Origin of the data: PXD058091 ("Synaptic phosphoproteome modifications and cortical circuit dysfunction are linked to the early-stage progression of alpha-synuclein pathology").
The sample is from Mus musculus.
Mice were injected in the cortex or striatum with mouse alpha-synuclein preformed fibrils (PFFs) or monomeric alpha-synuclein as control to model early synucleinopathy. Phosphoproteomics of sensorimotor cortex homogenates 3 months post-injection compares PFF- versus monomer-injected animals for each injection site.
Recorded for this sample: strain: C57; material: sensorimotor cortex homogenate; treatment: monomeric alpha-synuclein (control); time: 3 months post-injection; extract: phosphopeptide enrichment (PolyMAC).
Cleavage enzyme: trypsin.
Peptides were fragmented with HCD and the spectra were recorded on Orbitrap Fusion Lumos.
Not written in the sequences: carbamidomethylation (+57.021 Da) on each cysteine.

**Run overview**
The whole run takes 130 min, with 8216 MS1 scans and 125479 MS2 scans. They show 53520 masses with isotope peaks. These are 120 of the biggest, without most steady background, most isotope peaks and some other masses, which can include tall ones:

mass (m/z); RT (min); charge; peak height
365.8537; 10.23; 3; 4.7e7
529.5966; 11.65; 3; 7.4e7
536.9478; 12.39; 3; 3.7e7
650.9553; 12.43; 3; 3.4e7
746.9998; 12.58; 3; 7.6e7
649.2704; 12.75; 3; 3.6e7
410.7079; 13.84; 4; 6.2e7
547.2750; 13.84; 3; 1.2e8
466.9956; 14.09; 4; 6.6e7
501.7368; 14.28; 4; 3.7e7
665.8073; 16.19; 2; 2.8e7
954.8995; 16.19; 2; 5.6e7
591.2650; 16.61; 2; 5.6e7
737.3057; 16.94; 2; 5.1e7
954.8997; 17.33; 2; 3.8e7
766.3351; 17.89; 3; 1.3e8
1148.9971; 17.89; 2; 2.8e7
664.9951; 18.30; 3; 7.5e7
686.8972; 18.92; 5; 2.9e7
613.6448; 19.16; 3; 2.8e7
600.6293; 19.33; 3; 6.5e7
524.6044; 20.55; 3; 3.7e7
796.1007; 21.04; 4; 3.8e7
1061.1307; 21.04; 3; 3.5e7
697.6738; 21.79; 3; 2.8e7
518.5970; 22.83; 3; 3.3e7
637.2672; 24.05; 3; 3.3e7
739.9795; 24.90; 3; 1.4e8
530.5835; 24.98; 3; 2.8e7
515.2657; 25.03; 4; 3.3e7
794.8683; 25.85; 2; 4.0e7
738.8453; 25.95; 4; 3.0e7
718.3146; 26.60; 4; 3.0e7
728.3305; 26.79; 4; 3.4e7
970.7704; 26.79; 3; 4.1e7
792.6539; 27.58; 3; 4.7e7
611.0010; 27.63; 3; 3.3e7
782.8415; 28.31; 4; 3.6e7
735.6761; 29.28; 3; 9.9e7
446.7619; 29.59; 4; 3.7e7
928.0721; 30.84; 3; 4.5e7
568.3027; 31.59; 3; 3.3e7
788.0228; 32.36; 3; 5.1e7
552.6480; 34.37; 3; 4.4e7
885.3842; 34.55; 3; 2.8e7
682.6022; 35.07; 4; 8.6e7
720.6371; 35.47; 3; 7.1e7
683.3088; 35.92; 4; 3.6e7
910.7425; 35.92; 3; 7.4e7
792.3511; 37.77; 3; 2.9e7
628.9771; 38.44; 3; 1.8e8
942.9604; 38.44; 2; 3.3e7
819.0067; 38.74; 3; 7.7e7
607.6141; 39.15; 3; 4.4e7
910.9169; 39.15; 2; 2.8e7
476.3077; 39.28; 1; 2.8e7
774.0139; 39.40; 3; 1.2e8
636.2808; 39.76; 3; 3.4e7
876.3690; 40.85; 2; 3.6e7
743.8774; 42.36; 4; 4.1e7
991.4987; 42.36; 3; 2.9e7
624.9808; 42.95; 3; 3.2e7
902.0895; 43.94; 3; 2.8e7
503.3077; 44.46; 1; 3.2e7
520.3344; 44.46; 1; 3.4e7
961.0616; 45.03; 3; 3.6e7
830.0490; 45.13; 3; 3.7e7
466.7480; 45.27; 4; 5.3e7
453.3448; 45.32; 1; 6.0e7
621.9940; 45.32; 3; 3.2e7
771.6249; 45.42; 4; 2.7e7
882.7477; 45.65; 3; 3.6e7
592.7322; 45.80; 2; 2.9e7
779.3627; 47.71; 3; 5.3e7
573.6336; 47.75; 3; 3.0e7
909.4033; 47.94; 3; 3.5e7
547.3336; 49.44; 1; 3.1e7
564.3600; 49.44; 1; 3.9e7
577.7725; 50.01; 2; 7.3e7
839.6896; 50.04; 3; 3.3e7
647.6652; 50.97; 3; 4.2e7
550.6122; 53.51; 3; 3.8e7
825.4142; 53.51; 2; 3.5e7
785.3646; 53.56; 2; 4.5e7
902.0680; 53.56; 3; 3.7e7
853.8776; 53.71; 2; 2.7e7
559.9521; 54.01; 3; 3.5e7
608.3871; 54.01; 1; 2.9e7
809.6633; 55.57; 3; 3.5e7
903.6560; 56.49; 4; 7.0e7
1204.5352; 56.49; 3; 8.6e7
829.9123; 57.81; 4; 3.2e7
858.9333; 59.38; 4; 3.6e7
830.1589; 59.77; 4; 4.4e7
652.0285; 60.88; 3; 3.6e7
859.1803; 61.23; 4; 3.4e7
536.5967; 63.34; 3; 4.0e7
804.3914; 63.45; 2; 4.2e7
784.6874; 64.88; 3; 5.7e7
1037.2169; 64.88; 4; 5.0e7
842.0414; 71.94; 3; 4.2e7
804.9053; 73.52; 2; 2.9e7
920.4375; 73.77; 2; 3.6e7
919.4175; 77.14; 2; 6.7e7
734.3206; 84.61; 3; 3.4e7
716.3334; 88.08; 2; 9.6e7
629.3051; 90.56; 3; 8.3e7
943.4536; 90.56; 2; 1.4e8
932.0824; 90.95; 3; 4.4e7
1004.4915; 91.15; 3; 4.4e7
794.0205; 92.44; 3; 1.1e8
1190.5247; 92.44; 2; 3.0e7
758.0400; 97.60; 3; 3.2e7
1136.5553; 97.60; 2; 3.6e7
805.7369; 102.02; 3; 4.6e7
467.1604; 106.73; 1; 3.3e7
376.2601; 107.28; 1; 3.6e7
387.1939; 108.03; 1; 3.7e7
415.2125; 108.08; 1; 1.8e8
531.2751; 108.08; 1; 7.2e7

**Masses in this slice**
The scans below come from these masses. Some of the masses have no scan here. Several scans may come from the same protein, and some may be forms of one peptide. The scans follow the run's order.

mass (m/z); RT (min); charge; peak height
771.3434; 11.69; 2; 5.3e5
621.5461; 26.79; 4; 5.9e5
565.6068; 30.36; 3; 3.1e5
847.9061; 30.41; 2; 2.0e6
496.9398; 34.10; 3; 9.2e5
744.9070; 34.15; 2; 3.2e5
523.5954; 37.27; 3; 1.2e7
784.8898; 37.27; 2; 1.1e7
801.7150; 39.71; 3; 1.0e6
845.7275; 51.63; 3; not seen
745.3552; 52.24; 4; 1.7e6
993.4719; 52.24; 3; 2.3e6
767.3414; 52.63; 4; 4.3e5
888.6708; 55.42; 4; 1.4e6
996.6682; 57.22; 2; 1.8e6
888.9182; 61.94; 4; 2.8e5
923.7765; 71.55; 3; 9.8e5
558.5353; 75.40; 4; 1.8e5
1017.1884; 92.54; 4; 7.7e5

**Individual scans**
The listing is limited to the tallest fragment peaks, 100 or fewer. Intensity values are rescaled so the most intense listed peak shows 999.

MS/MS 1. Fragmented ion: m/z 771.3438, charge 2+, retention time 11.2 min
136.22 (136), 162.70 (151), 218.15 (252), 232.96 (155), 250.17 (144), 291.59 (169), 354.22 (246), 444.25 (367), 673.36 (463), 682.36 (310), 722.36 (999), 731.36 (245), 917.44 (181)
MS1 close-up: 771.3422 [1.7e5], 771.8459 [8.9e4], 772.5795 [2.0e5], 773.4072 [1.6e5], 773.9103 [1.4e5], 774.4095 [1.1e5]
What each peak is:
218.15,y2
444.25,y4
354.22,b3-H3PO4
722.36,precursor-H3PO4^2
Candidates, best first:
1. KRS(ph)PS(ph)PSPTPEAK | 0.30
2. KRS(ph)PSPSPT(ph)PEAK | 0.25
3. KRS(ph)PSPS(ph)PTPEAK | 0.20
4. something unlisted | 0.25

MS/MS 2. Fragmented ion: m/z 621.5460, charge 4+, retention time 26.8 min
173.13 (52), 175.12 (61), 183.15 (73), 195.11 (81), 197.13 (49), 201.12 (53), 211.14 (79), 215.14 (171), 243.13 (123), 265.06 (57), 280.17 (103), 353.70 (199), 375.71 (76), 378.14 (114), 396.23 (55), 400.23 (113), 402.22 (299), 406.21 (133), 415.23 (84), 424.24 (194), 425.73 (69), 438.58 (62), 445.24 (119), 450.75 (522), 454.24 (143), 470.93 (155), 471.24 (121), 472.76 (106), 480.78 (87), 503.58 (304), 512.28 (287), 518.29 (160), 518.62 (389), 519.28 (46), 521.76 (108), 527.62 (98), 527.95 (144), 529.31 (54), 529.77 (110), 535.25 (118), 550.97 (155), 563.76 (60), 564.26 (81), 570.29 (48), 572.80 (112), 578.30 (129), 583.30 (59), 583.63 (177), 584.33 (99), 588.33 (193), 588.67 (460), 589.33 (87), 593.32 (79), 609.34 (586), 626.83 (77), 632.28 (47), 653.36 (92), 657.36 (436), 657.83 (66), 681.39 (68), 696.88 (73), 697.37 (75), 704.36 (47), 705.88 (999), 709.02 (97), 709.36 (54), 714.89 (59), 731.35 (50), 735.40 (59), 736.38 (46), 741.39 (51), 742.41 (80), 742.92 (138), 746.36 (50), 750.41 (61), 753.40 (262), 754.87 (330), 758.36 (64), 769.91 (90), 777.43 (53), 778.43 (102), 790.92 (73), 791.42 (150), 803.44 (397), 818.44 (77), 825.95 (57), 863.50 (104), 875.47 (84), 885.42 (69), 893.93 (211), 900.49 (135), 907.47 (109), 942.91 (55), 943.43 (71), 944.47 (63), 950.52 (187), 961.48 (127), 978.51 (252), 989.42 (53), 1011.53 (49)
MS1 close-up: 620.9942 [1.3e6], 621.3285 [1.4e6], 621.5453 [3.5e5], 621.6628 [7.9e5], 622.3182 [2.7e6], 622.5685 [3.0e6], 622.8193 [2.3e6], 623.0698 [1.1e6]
What each peak is:
175.12,y1
406.21,y4
535.25,y5
942.91,y16^2
243.13,b2
471.24,b4
512.28,b9^2
989.42,y9-H3PO4
563.76,y10-H3PO4^2
632.28,y11-H3PO4^2
893.93,y16-H3PO4^2
778.43,b7-NH3
215.14,a2
564.26,y10-H3PO4^2+i
Candidates, best first:
1. LEEVKPVVEVHHQS(ph)EQESSGR | 0.85
2. something unlisted | 0.15

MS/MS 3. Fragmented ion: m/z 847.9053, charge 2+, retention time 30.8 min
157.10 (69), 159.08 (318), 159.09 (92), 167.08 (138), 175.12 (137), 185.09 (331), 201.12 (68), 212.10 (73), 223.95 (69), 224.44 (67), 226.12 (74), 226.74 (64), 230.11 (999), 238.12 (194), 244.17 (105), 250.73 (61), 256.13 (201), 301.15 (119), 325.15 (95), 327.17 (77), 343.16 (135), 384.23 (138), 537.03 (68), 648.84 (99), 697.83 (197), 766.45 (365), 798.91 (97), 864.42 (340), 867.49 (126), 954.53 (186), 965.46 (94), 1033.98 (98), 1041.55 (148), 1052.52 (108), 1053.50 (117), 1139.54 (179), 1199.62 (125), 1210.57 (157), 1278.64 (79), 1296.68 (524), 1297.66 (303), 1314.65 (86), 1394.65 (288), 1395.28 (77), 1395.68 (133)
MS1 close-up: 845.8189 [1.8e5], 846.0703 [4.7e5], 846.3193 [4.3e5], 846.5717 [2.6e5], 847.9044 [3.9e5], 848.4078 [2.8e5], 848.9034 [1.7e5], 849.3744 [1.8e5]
What each peak is:
244.17,y2
864.42,y8
965.46,y9
1139.54,y11
1210.57,y12
1394.65,y14
697.83,y14^2
159.08,b2
230.11,b3
301.15,b4
384.23,y4-H3PO4
766.45,y8-H3PO4
867.49,y9-H3PO4
954.53,y10-H3PO4
1041.55,y11-H3PO4
1199.62,y13-H3PO4
1296.68,y14-H3PO4
648.84,y14-H3PO4^2
212.10,b3-H2O
798.91,precursor-H3PO4^2
157.10,int. PS-CO
167.08,int. PS-H2O
185.09,int. PS
238.12,int. APS-H2O
256.13,int. APS
343.16,int. PSAS
Candidates, best first:
1. SAAAPSASSTPTAIAS(ph)PK | 0.98

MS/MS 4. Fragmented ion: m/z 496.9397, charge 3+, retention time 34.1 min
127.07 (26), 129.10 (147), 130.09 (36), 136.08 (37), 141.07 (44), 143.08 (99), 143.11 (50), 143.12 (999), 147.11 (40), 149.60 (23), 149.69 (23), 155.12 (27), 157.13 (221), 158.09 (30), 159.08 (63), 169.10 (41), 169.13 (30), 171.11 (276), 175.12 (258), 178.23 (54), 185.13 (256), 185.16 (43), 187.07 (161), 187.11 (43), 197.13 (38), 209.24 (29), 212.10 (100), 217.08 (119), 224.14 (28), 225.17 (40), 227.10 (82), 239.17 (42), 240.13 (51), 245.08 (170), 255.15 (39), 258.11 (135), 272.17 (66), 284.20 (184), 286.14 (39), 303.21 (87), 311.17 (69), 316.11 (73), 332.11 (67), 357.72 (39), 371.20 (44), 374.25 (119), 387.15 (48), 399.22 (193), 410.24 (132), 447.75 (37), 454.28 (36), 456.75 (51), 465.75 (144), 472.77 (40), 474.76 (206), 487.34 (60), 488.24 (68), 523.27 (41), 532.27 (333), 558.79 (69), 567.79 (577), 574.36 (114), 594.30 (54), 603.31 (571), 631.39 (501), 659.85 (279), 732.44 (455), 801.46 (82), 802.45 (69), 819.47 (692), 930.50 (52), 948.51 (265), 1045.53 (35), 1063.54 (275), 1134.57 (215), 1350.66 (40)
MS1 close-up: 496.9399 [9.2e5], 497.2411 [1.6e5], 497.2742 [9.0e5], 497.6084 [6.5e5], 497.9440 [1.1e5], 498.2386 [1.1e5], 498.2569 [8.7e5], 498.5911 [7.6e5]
What each peak is:
175.12,y1
303.21,y2
374.25,y3
487.34,y4
574.36,y5
631.39,y6
732.44,y7
819.47,y8
410.24,y8^2
948.51,y9
474.76,y9^2
1063.54,y10
532.27,y10^2
1134.57,y11
567.79,y11^2
603.31,y12^2
659.85,y13^2
171.11,b2
284.20,b3
158.09,y1-NH3
357.72,y7-H2O^2
801.46,y8-H2O
930.50,y9-H2O
465.75,y9-H2O^2
1045.53,y10-H2O
523.27,y10-H2O^2
558.79,y11-H2O^2
594.30,y12-H2O^2
143.12,a2
141.07,int. TG-H2O
143.08,int. AA
157.13,int. LA-CO
159.08,int. TG
185.13,int. LA
187.07,int. AD
217.08,int. ES
245.08,int. DE
258.11,int. AAD
316.11,int. ADE
332.11,int. DES
371.20,int. LAAD
387.15,int. AADE
Candidates, best first:
1. GILAADESTGSIAKR | 0.99

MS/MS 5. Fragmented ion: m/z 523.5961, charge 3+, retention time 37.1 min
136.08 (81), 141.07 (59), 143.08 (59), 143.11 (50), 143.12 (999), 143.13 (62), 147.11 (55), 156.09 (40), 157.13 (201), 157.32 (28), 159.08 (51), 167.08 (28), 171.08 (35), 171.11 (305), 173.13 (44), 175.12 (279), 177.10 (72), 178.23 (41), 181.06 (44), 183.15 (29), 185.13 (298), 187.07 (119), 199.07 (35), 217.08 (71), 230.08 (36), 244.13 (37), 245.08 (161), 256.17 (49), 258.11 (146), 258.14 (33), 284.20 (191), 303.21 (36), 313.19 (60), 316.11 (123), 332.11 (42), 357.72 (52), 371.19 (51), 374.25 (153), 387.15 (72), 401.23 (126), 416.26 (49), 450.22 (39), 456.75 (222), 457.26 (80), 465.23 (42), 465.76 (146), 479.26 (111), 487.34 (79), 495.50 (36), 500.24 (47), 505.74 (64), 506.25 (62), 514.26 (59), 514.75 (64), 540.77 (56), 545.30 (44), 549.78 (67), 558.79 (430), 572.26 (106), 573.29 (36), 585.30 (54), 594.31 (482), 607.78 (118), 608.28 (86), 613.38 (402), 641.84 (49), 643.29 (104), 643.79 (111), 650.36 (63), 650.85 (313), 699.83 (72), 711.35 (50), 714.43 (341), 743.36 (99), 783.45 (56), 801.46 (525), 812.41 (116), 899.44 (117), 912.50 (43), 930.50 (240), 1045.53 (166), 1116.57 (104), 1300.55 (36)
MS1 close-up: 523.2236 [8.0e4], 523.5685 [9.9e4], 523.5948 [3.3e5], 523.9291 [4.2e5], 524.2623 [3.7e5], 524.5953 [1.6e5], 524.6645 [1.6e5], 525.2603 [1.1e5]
Against scan 4, this peptide measures about 79.97 Da heavier. Recurring here: that scan's b2, b3, y1, y2, y3 and y4. Shifted by that mass, divided by the ion's charge: scan 4's y6 to 711.35, y7 to 812.41, y8 to 899.44, y8^2 to 450.22, y9^2 to 514.75.
What each peak is:
175.12,y1
303.21,y2
374.25,y3
487.34,y4
711.35,y6
812.41,y7
899.44,y8
450.22,y8^2
514.75,y9^2
572.26,y10^2
607.78,y11^2
643.29,y12^2
699.83,y13^2
171.11,b2
284.20,b3
613.38,y6-H3PO4
714.43,y7-H3PO4
357.72,y7-H3PO4^2
801.46,y8-H3PO4
401.23,y8-H3PO4^2
930.50,y9-H3PO4
465.76,y9-H3PO4^2
505.74,y9-H2O^2
1045.53,y10-H3PO4
1116.57,y11-H3PO4
558.79,y11-H3PO4^2
594.31,y12-H3PO4^2
650.85,y13-H3PO4^2
143.12,a2
141.07,int. TG-H2O
143.08,int. AA
157.13,int. LA-CO
159.08,int. TG
185.13,int. LA
187.07,int. AD
199.07,int. ES-H2O
217.08,int. ES
245.08,int. DE
256.17,int. LAA
258.11,int. AAD
316.11,int. ADE
332.11,int. DES
371.19,int. LAAD
387.15,int. AADE
643.79,y12^2+i
Candidates, best first:
1. GILAADESTGS(ph)IAKR | 0.99

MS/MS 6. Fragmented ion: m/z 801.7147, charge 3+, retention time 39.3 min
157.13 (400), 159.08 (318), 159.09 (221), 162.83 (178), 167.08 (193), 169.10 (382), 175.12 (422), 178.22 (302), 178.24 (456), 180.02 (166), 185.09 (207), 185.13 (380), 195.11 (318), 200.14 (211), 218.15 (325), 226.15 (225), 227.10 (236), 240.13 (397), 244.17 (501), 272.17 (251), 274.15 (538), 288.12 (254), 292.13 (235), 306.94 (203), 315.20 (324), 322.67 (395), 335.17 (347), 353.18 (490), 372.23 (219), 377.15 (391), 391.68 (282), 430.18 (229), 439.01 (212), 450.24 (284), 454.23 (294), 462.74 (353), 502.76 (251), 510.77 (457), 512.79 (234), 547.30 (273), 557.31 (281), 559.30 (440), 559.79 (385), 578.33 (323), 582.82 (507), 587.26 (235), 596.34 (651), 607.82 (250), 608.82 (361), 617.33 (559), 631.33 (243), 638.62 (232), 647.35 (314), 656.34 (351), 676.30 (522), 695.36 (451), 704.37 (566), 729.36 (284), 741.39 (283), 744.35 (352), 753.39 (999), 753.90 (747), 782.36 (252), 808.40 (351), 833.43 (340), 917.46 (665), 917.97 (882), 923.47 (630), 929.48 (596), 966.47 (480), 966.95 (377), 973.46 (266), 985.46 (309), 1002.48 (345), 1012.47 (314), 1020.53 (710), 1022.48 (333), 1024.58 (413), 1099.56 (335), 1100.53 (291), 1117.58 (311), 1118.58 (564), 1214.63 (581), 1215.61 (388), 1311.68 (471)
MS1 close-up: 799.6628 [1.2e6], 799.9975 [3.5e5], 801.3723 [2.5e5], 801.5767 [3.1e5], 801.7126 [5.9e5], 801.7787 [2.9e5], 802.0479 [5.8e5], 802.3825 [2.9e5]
What each peak is:
175.12,y1
729.36,y7
923.47,y9
1020.53,y10
510.77,y10^2
1117.58,y11
559.30,y11^2
1214.63,y12
607.82,y12^2
1311.68,y13
656.34,y13^2
753.39,y15^2
929.48,y19^2
808.40,y8-H2O
1099.56,y11-H2O
1100.53,y11-NH3
647.35,y13-H2O^2
377.15,b4-H3PO4
292.13,int. YGA
353.18,int. APPS
450.24,int. PPSAP
Candidates, best first:
1. SS(ph)YGAPPSAPPPPPPPPPQGGSQR | 0.50
2. S(ph)SYGAPPSAPPPPPPPPPQGGSQR | 0.25
3. SSY(ph)GAPPSAPPPPPPPPPQGGSQR | 0.10

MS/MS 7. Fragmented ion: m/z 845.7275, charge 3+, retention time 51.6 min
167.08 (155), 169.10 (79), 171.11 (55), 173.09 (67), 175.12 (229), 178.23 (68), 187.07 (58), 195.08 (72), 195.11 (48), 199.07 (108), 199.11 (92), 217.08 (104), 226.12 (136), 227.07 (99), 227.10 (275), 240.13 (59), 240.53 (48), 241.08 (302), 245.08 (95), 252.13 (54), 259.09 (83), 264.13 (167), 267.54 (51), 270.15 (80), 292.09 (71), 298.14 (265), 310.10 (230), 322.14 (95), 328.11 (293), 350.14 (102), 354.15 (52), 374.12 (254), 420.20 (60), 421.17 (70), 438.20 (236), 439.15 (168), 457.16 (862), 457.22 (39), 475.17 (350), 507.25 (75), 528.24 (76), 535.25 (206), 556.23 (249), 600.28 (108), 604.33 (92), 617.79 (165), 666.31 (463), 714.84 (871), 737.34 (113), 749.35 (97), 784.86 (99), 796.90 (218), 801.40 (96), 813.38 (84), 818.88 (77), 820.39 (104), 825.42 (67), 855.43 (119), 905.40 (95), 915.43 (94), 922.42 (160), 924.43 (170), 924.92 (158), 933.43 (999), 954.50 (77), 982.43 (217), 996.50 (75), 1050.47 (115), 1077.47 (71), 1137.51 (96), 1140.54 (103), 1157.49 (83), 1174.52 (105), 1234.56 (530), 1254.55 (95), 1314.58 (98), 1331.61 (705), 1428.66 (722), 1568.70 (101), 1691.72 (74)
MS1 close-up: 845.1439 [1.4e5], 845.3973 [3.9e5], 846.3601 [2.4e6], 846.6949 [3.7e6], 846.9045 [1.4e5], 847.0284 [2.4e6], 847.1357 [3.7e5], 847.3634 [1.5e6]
What each peak is: none made
Candidates, best first: unassigned

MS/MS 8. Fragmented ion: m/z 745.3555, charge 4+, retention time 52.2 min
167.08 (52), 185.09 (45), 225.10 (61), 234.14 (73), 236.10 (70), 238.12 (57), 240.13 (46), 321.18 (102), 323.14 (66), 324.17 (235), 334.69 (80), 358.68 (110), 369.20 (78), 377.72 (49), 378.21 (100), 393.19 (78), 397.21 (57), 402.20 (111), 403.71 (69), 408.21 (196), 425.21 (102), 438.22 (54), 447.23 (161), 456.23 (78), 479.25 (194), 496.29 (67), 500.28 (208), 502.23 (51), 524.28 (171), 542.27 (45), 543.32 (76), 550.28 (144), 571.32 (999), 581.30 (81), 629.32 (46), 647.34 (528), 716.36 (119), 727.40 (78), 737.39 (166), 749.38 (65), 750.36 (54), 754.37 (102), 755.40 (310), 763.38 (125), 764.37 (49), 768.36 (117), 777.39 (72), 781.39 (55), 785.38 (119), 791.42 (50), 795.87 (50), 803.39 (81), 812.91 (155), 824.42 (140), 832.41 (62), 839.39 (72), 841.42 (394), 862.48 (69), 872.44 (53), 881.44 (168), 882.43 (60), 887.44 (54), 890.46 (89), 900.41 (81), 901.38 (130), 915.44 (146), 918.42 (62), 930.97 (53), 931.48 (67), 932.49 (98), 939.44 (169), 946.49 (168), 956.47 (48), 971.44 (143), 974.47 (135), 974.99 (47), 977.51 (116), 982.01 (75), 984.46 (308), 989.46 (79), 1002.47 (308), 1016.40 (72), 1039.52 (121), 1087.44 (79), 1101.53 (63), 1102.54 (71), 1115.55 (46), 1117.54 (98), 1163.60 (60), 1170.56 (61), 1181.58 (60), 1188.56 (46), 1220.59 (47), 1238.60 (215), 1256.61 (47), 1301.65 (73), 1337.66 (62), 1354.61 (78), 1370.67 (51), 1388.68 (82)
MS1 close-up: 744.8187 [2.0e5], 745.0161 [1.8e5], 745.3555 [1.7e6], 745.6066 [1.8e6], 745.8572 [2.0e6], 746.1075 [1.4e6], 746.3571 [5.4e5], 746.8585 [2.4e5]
What each peak is:
234.14,y2
321.18,y3
408.21,y4
479.25,y5
550.28,y6
647.34,y7
324.17,y7^2
901.38,y9
1016.40,y10
1087.44,y11
1354.61,y14
795.87,y16^2
839.39,y17^2
939.44,y19^2
500.28,b4
571.32,b5
334.69,b6^2
755.40,b7
378.21,b7^2
915.44,b8
1002.47,b9
1101.53,b10
1188.56,b11
1301.65,b12
1388.68,b13
763.38,b14^2
812.91,b15^2
542.27,b15^3
841.42,b16^2
946.49,b18^2
982.01,b19^2
1039.52,b20^2
629.32,y7-H2O
716.36,y8-H3PO4
358.68,y8-H3PO4^2
803.39,y9-H3PO4
402.20,y9-H3PO4^2
918.42,y10-H3PO4
989.46,y11-H3PO4
1102.54,y12-H3PO4
1256.61,y14-H3PO4
890.46,y19-H3PO4^2
737.39,b7-H2O
369.20,b7-H2O^2
984.46,b9-H2O
1170.56,b11-H2O
1370.67,b13-H2O
754.37,b14-H2O^2
832.41,b16-H2O^2
881.44,b17-NH3^2
1117.54,b22-H3PO4^2
543.32,a5
887.44,a8
974.47,a9
167.08,int. PS-H2O
185.09,int. PS
225.10,int. SH
240.13,int. PAA
397.21,int. PIAD
425.21,int. SISH
Candidates, best first:
1. RLTEAPSCSVSISHVGPIADSS(ph)PAASSSK | 0.95

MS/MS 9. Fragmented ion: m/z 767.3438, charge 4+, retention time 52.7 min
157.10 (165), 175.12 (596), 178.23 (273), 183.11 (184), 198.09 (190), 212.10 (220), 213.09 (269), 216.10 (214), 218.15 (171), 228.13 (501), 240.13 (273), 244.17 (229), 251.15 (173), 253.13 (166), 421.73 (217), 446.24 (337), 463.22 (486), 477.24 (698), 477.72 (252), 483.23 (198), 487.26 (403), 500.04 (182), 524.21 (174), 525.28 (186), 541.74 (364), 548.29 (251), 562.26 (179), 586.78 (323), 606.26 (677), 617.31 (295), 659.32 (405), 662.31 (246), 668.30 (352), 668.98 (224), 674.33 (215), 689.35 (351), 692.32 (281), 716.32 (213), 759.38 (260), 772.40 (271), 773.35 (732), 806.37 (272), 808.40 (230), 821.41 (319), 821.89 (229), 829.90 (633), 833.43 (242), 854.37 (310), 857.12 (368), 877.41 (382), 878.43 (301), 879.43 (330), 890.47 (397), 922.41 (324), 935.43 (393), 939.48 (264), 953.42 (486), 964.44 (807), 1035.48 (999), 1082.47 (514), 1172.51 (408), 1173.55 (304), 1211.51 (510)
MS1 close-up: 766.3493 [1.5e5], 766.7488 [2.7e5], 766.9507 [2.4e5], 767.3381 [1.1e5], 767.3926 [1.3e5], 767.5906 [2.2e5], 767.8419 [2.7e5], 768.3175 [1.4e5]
What each peak is:
175.12,y1
477.24,y5
548.29,y6
877.41,y9
964.44,y10
1035.48,y11
586.78,y12^2
716.32,y15^2
773.35,y16^2
829.90,y17^2
879.43,y18^2
157.10,b2
935.43,y19-NH3^2
1173.55,y24-H3PO4^2
606.26,b7-NH3
662.31,b8-H2O
806.37,b10-H3PO4
953.42,b11-H3PO4
1082.47,b12-H3PO4
541.74,b12-H3PO4^2
1211.51,b13-H3PO4
198.09,int. TN-H2O
216.10,int. TN
228.13,int. LN
Candidates, best first:
1. VGGTNHGGGS(ph)FEEVLNSTAHASSQNASAGSR | 0.60
2. VGGT(ph)NHGGGSFEEVLNSTAHASSQNASAGSR | 0.35

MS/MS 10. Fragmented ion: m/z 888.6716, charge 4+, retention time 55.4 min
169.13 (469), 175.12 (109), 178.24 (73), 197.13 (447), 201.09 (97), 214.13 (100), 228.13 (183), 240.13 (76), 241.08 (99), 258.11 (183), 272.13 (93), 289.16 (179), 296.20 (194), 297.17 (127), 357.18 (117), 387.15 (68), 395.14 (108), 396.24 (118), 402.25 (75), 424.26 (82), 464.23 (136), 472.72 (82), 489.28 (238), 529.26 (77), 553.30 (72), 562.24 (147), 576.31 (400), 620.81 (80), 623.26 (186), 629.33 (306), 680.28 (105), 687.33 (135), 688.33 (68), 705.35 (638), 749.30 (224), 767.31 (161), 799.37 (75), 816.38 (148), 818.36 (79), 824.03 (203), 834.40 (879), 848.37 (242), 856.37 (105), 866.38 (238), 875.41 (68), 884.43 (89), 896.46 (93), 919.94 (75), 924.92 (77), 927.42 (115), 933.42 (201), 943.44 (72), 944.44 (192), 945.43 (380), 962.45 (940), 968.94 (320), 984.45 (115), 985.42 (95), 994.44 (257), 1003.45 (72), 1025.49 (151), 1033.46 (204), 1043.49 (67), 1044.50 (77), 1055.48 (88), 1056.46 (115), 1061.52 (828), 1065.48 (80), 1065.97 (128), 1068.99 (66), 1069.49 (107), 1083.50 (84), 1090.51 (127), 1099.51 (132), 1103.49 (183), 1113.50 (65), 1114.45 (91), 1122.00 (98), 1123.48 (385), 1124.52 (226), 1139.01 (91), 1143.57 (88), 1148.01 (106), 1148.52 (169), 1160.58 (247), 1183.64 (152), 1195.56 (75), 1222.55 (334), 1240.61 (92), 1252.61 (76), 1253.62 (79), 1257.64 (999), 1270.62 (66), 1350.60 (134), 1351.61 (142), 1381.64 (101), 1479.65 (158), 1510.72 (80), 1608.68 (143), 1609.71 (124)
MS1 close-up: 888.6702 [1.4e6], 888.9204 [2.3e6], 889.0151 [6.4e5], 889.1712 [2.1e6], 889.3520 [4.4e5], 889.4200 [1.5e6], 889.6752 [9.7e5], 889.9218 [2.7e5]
What each peak is:
175.12,y1
289.16,y2
402.25,y3
489.28,y4
576.31,y5
705.35,y6
834.40,y7
962.45,y8
1061.52,y9
1160.58,y10
1257.64,y11
629.33,y11^2
214.13,b2
395.14,b3
623.26,b5
680.28,b6
767.31,b7
866.38,b8
994.44,b9
1123.48,b10
562.24,b10^2
1222.55,b11
1350.60,b12
1479.65,b13
1608.68,b14
933.42,b16^2
968.94,b17^2
1033.46,b18^2
1148.01,b21^2
272.13,y2-NH3
688.33,y6-NH3
816.38,y7-H2O
944.44,y8-H2O
945.43,y8-NH3
472.72,y8-H2O^2
1044.50,y9-NH3
1143.57,y10-NH3
1240.61,y11-NH3
620.81,y11-NH3^2
297.17,b3-H3PO4
396.24,b4-H3PO4
749.30,b7-H2O
848.37,b8-H2O
896.46,b9-H3PO4
1025.49,b10-H3PO4
1510.72,b14-H3PO4
884.43,b16-H3PO4^2
919.94,b17-H3PO4^2
1103.49,b20-H2O^2
1139.01,b21-H2O^2
169.13,int. PV-CO
197.13,int. PV
201.09,int. EA
228.13,int. VQ
258.11,int. QE
296.20,int. PVV
357.18,int. VQE
387.15,int. QEE
424.26,int. PVVQ
553.30,int. PVVQE
1148.52,b21^2+i
1351.61,b12+i
Candidates, best first:
1. RGT(ph)VEGSVQEVQEEKEAEASAPVVQEESSINR | 0.99

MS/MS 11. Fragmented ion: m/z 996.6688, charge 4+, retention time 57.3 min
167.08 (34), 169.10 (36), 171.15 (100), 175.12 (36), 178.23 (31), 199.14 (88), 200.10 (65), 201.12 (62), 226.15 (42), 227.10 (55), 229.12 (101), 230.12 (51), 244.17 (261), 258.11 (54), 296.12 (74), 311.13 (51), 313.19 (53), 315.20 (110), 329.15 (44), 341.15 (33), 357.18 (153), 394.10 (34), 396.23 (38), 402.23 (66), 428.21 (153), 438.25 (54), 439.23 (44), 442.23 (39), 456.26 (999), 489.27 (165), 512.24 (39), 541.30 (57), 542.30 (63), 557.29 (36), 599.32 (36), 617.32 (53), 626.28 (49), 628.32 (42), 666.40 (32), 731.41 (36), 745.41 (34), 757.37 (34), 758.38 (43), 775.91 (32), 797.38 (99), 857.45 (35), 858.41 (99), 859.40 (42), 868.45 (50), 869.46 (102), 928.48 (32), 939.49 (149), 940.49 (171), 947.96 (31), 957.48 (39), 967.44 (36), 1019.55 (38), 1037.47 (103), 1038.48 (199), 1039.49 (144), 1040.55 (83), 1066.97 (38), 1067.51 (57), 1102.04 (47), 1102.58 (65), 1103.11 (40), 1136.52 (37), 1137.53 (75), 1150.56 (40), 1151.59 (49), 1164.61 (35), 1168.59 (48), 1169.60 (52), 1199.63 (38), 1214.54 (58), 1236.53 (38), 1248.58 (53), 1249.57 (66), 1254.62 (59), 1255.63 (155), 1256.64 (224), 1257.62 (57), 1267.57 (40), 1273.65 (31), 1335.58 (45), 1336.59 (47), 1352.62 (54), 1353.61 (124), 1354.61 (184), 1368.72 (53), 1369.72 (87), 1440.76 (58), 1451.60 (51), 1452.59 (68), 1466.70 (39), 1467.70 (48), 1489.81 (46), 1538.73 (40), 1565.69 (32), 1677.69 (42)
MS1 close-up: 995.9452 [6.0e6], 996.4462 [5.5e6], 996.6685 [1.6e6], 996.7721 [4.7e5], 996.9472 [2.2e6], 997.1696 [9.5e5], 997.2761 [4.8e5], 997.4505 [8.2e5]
What each peak is:
175.12,y1
456.26,y4
797.38,y7
199.14,b2
557.29,b5
858.41,b7
957.48,b8
438.25,y4-H2O
439.23,y4-NH3
171.15,a2
394.10,int. S(ph)PE
512.24,int. RPEE
Candidates, best first:
1. VVETQWDVSSAAS(ph)PESPEECARPEEPAS(ph)PEDPPSR with an M+1 precursor | 0.15
2. VVETQWDVSSAASPES(ph)PEECARPEEPAS(ph)PEDPPSR with an M+1 precursor | 0.10
3. VVETQWDVS(ph)SAASPESPEECARPEEPAS(ph)PEDPPSR with an M+1 precursor | 0.05
4. something unlisted | 0.70

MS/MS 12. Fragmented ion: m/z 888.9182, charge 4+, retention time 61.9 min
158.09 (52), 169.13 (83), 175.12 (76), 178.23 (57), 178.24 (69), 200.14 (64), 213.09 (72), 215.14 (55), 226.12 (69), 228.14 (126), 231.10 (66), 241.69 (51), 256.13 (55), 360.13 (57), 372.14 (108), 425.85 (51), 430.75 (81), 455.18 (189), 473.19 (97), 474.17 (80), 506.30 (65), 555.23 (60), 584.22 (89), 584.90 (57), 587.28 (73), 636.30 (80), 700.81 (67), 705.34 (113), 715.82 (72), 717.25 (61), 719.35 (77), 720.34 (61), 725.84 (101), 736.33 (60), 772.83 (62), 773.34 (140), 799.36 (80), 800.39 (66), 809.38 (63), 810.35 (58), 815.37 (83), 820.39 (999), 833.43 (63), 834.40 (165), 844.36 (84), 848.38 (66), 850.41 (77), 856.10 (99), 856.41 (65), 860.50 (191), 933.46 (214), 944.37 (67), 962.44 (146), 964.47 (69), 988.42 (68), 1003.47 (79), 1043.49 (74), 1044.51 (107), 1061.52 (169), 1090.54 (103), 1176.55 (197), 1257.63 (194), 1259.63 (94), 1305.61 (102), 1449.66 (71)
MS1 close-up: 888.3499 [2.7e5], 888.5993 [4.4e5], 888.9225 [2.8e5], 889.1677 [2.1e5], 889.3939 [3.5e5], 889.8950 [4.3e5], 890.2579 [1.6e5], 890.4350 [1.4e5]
What each peak is:
175.12,y1
705.34,y6
834.40,y7
962.44,y8
1061.52,y9
1257.63,y11
158.09,b3^2
1044.51,y9-NH3
848.38,b8-H2O
Candidates, best first:
1. RGTVEGS(ph)VQEVQEEKEAEASAPVVQEESSINR with an M+1 precursor | 0.20
2. RGTVEGSVQEVQEEKEAEAS(ph)APVVQEESSINR with an M+1 precursor | 0.20
3. RGT(ph)VEGSVQEVQEEKEAEASAPVVQEESSINR with an M+1 precursor | 0.15
4. something unlisted | 0.45

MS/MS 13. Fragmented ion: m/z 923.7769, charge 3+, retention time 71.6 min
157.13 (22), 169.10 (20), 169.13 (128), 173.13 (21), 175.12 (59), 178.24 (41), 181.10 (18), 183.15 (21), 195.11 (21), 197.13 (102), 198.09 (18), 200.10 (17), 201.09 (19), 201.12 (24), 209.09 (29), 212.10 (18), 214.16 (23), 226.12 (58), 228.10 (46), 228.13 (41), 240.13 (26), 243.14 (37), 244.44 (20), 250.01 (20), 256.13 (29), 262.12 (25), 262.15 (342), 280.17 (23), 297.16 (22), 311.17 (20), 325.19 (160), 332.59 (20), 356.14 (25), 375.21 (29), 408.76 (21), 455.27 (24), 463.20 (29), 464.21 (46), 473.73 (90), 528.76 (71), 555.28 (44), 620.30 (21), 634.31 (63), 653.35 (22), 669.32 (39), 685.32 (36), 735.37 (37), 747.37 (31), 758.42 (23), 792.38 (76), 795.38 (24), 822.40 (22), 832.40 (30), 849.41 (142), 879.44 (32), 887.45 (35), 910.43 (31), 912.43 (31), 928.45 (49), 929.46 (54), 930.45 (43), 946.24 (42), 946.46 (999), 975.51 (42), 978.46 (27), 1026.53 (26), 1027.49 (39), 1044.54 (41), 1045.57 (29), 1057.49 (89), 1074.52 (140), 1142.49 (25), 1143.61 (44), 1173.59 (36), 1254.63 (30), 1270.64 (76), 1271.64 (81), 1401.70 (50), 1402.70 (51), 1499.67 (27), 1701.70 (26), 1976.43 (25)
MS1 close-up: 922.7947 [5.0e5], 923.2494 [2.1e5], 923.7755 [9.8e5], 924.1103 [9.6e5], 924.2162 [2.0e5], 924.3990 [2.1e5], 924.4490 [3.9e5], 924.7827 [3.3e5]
What each peak is:
175.12,y1
262.15,y2
464.21,y4
634.31,y6
735.37,y7
792.38,y8
849.41,y9
946.46,y10
473.73,y10^2
1074.52,y11
1173.59,y12
1270.64,y13
620.30,b6
975.51,b9
1499.67,b13
912.43,b16^2
928.45,y10-H2O
1057.49,y11-NH3
528.76,y11-H2O^2
1026.53,y20-H3PO4^2
228.10,b3-H2O
1044.54,b10-H3PO4
1143.61,b11-H3PO4
1401.70,b13-H3PO4
169.13,int. PV-CO
173.13,int. SL-CO
197.13,int. PV
201.12,int. SL
212.10,int. PGG
226.12,int. QP
228.13,int. LN
243.14,int. NK
262.12,int. NF
325.19,int. PVQ
356.14,int. EEP
929.46,y10-H2O+i
1271.64,y13+i
1402.70,b13-H3PO4+i
Candidates, best first:
1. ASSLNFLNKS(ph)VEEPVQPGGTGLSDSR | 0.98

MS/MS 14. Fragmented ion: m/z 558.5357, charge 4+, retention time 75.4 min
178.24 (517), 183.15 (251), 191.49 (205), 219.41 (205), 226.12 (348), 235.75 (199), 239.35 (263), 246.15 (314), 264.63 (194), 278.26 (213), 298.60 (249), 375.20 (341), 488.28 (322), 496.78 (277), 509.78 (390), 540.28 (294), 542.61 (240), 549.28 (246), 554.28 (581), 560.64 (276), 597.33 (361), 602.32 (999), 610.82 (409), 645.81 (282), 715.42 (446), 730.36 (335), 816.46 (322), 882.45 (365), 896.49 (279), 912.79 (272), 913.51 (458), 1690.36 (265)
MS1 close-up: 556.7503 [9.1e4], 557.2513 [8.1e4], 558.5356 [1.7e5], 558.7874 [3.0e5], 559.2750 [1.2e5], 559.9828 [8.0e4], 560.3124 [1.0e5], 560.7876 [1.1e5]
What each peak is:
246.15,y2
375.20,y3
488.28,y4
602.32,y5
715.42,y6
816.46,y7
913.51,y8
896.49,y8-NH3
882.45,b8-H3PO4
610.82,b11-H3PO4^2
554.28,precursor-NH3^4
226.12,int. PQ
Candidates, best first:
1. DGEKRNS(ph)LPQIPTLNLEAR | 0.90

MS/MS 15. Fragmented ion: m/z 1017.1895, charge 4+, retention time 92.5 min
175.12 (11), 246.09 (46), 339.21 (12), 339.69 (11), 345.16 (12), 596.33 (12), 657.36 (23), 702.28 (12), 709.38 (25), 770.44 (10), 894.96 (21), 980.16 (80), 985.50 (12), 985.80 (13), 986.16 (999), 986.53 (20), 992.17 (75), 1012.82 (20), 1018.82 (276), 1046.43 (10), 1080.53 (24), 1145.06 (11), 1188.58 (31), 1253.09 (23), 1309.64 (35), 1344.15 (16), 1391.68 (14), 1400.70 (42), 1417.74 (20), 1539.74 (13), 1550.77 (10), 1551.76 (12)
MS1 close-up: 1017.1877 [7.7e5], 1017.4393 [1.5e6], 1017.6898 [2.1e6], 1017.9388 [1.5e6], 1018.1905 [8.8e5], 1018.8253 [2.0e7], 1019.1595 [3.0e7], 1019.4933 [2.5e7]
What each peak is:
657.36,y6
770.44,y7
1550.77,y14
246.09,b2
345.16,b3
1046.43,b9
1551.76,y14+i
Candidates, best first:
1. MNVPETMNEVLDMS(ph)DDEGEDAITGDTDKYLGPQDLK | 0.45
2. something unlisted | 0.55

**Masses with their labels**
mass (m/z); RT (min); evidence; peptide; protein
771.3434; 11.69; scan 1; KRS(ph)PS(ph)PSPTPEAK (only a guess); Smarcc2, if the peptide is right
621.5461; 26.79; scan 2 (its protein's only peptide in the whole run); LEEVKPVVEVHHQS(ph)EQESSGR; Dst (rests on one peptide)
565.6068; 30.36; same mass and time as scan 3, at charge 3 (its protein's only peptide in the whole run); SAAAPSASSTPTAIAS(ph)PK; Gabra3 (rests on one peptide)
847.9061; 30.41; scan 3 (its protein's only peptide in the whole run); SAAAPSASSTPTAIAS(ph)PK; Gabra3 (rests on one peptide)
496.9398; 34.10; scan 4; GILAADESTGSIAKR; Aldoa
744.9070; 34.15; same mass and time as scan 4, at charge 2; GILAADESTGSIAKR; Aldoa
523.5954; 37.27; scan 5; GILAADESTGS(ph)IAKR; Aldoa
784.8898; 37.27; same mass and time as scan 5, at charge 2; GILAADESTGS(ph)IAKR; Aldoa
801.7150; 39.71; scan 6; SS(ph)YGAPPSAPPPPPPPPPQGGSQR (site uncertain); Tmem121b
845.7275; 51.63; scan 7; unknown; -
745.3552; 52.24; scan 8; RLTEAPSCSVSISHVGPIADSS(ph)PAASSSK; Phf24
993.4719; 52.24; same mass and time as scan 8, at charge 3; RLTEAPSCSVSISHVGPIADSS(ph)PAASSSK; Phf24
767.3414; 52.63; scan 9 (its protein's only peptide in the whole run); VGGTNHGGGS(ph)FEEVLNSTAHASSQNASAGSR (site uncertain); Tpd52l1 (rests on one peptide)
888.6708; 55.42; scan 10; RGT(ph)VEGSVQEVQEEKEAEASAPVVQEESSINR; Phf24
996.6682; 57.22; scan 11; VVETQWDVSSAAS(ph)PESPEECARPEEPAS(ph)PEDPPSR with an M+1 precursor (only a guess); Kbtbd11, if the peptide is right
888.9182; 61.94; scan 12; RGTVEGS(ph)VQEVQEEKEAEASAPVVQEESSINR with an M+1 precursor (only a guess); Phf24, if the peptide is right
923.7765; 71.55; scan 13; ASSLNFLNKS(ph)VEEPVQPGGTGLSDSR; Klc2
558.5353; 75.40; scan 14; DGEKRNS(ph)LPQIPTLNLEAR; Ptk2b
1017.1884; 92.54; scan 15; MNVPETMNEVLDMS(ph)DDEGEDAITGDTDKYLGPQDLK (only a guess); Ank3, if the peptide is right

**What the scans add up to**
- Scans 8 and 10: 2 peptides of PHD finger protein 24 (Phf24, Q80TL4). These scans cover residues 45-76 and 327-355 of its 400 residues. Scan 12 may belong here too.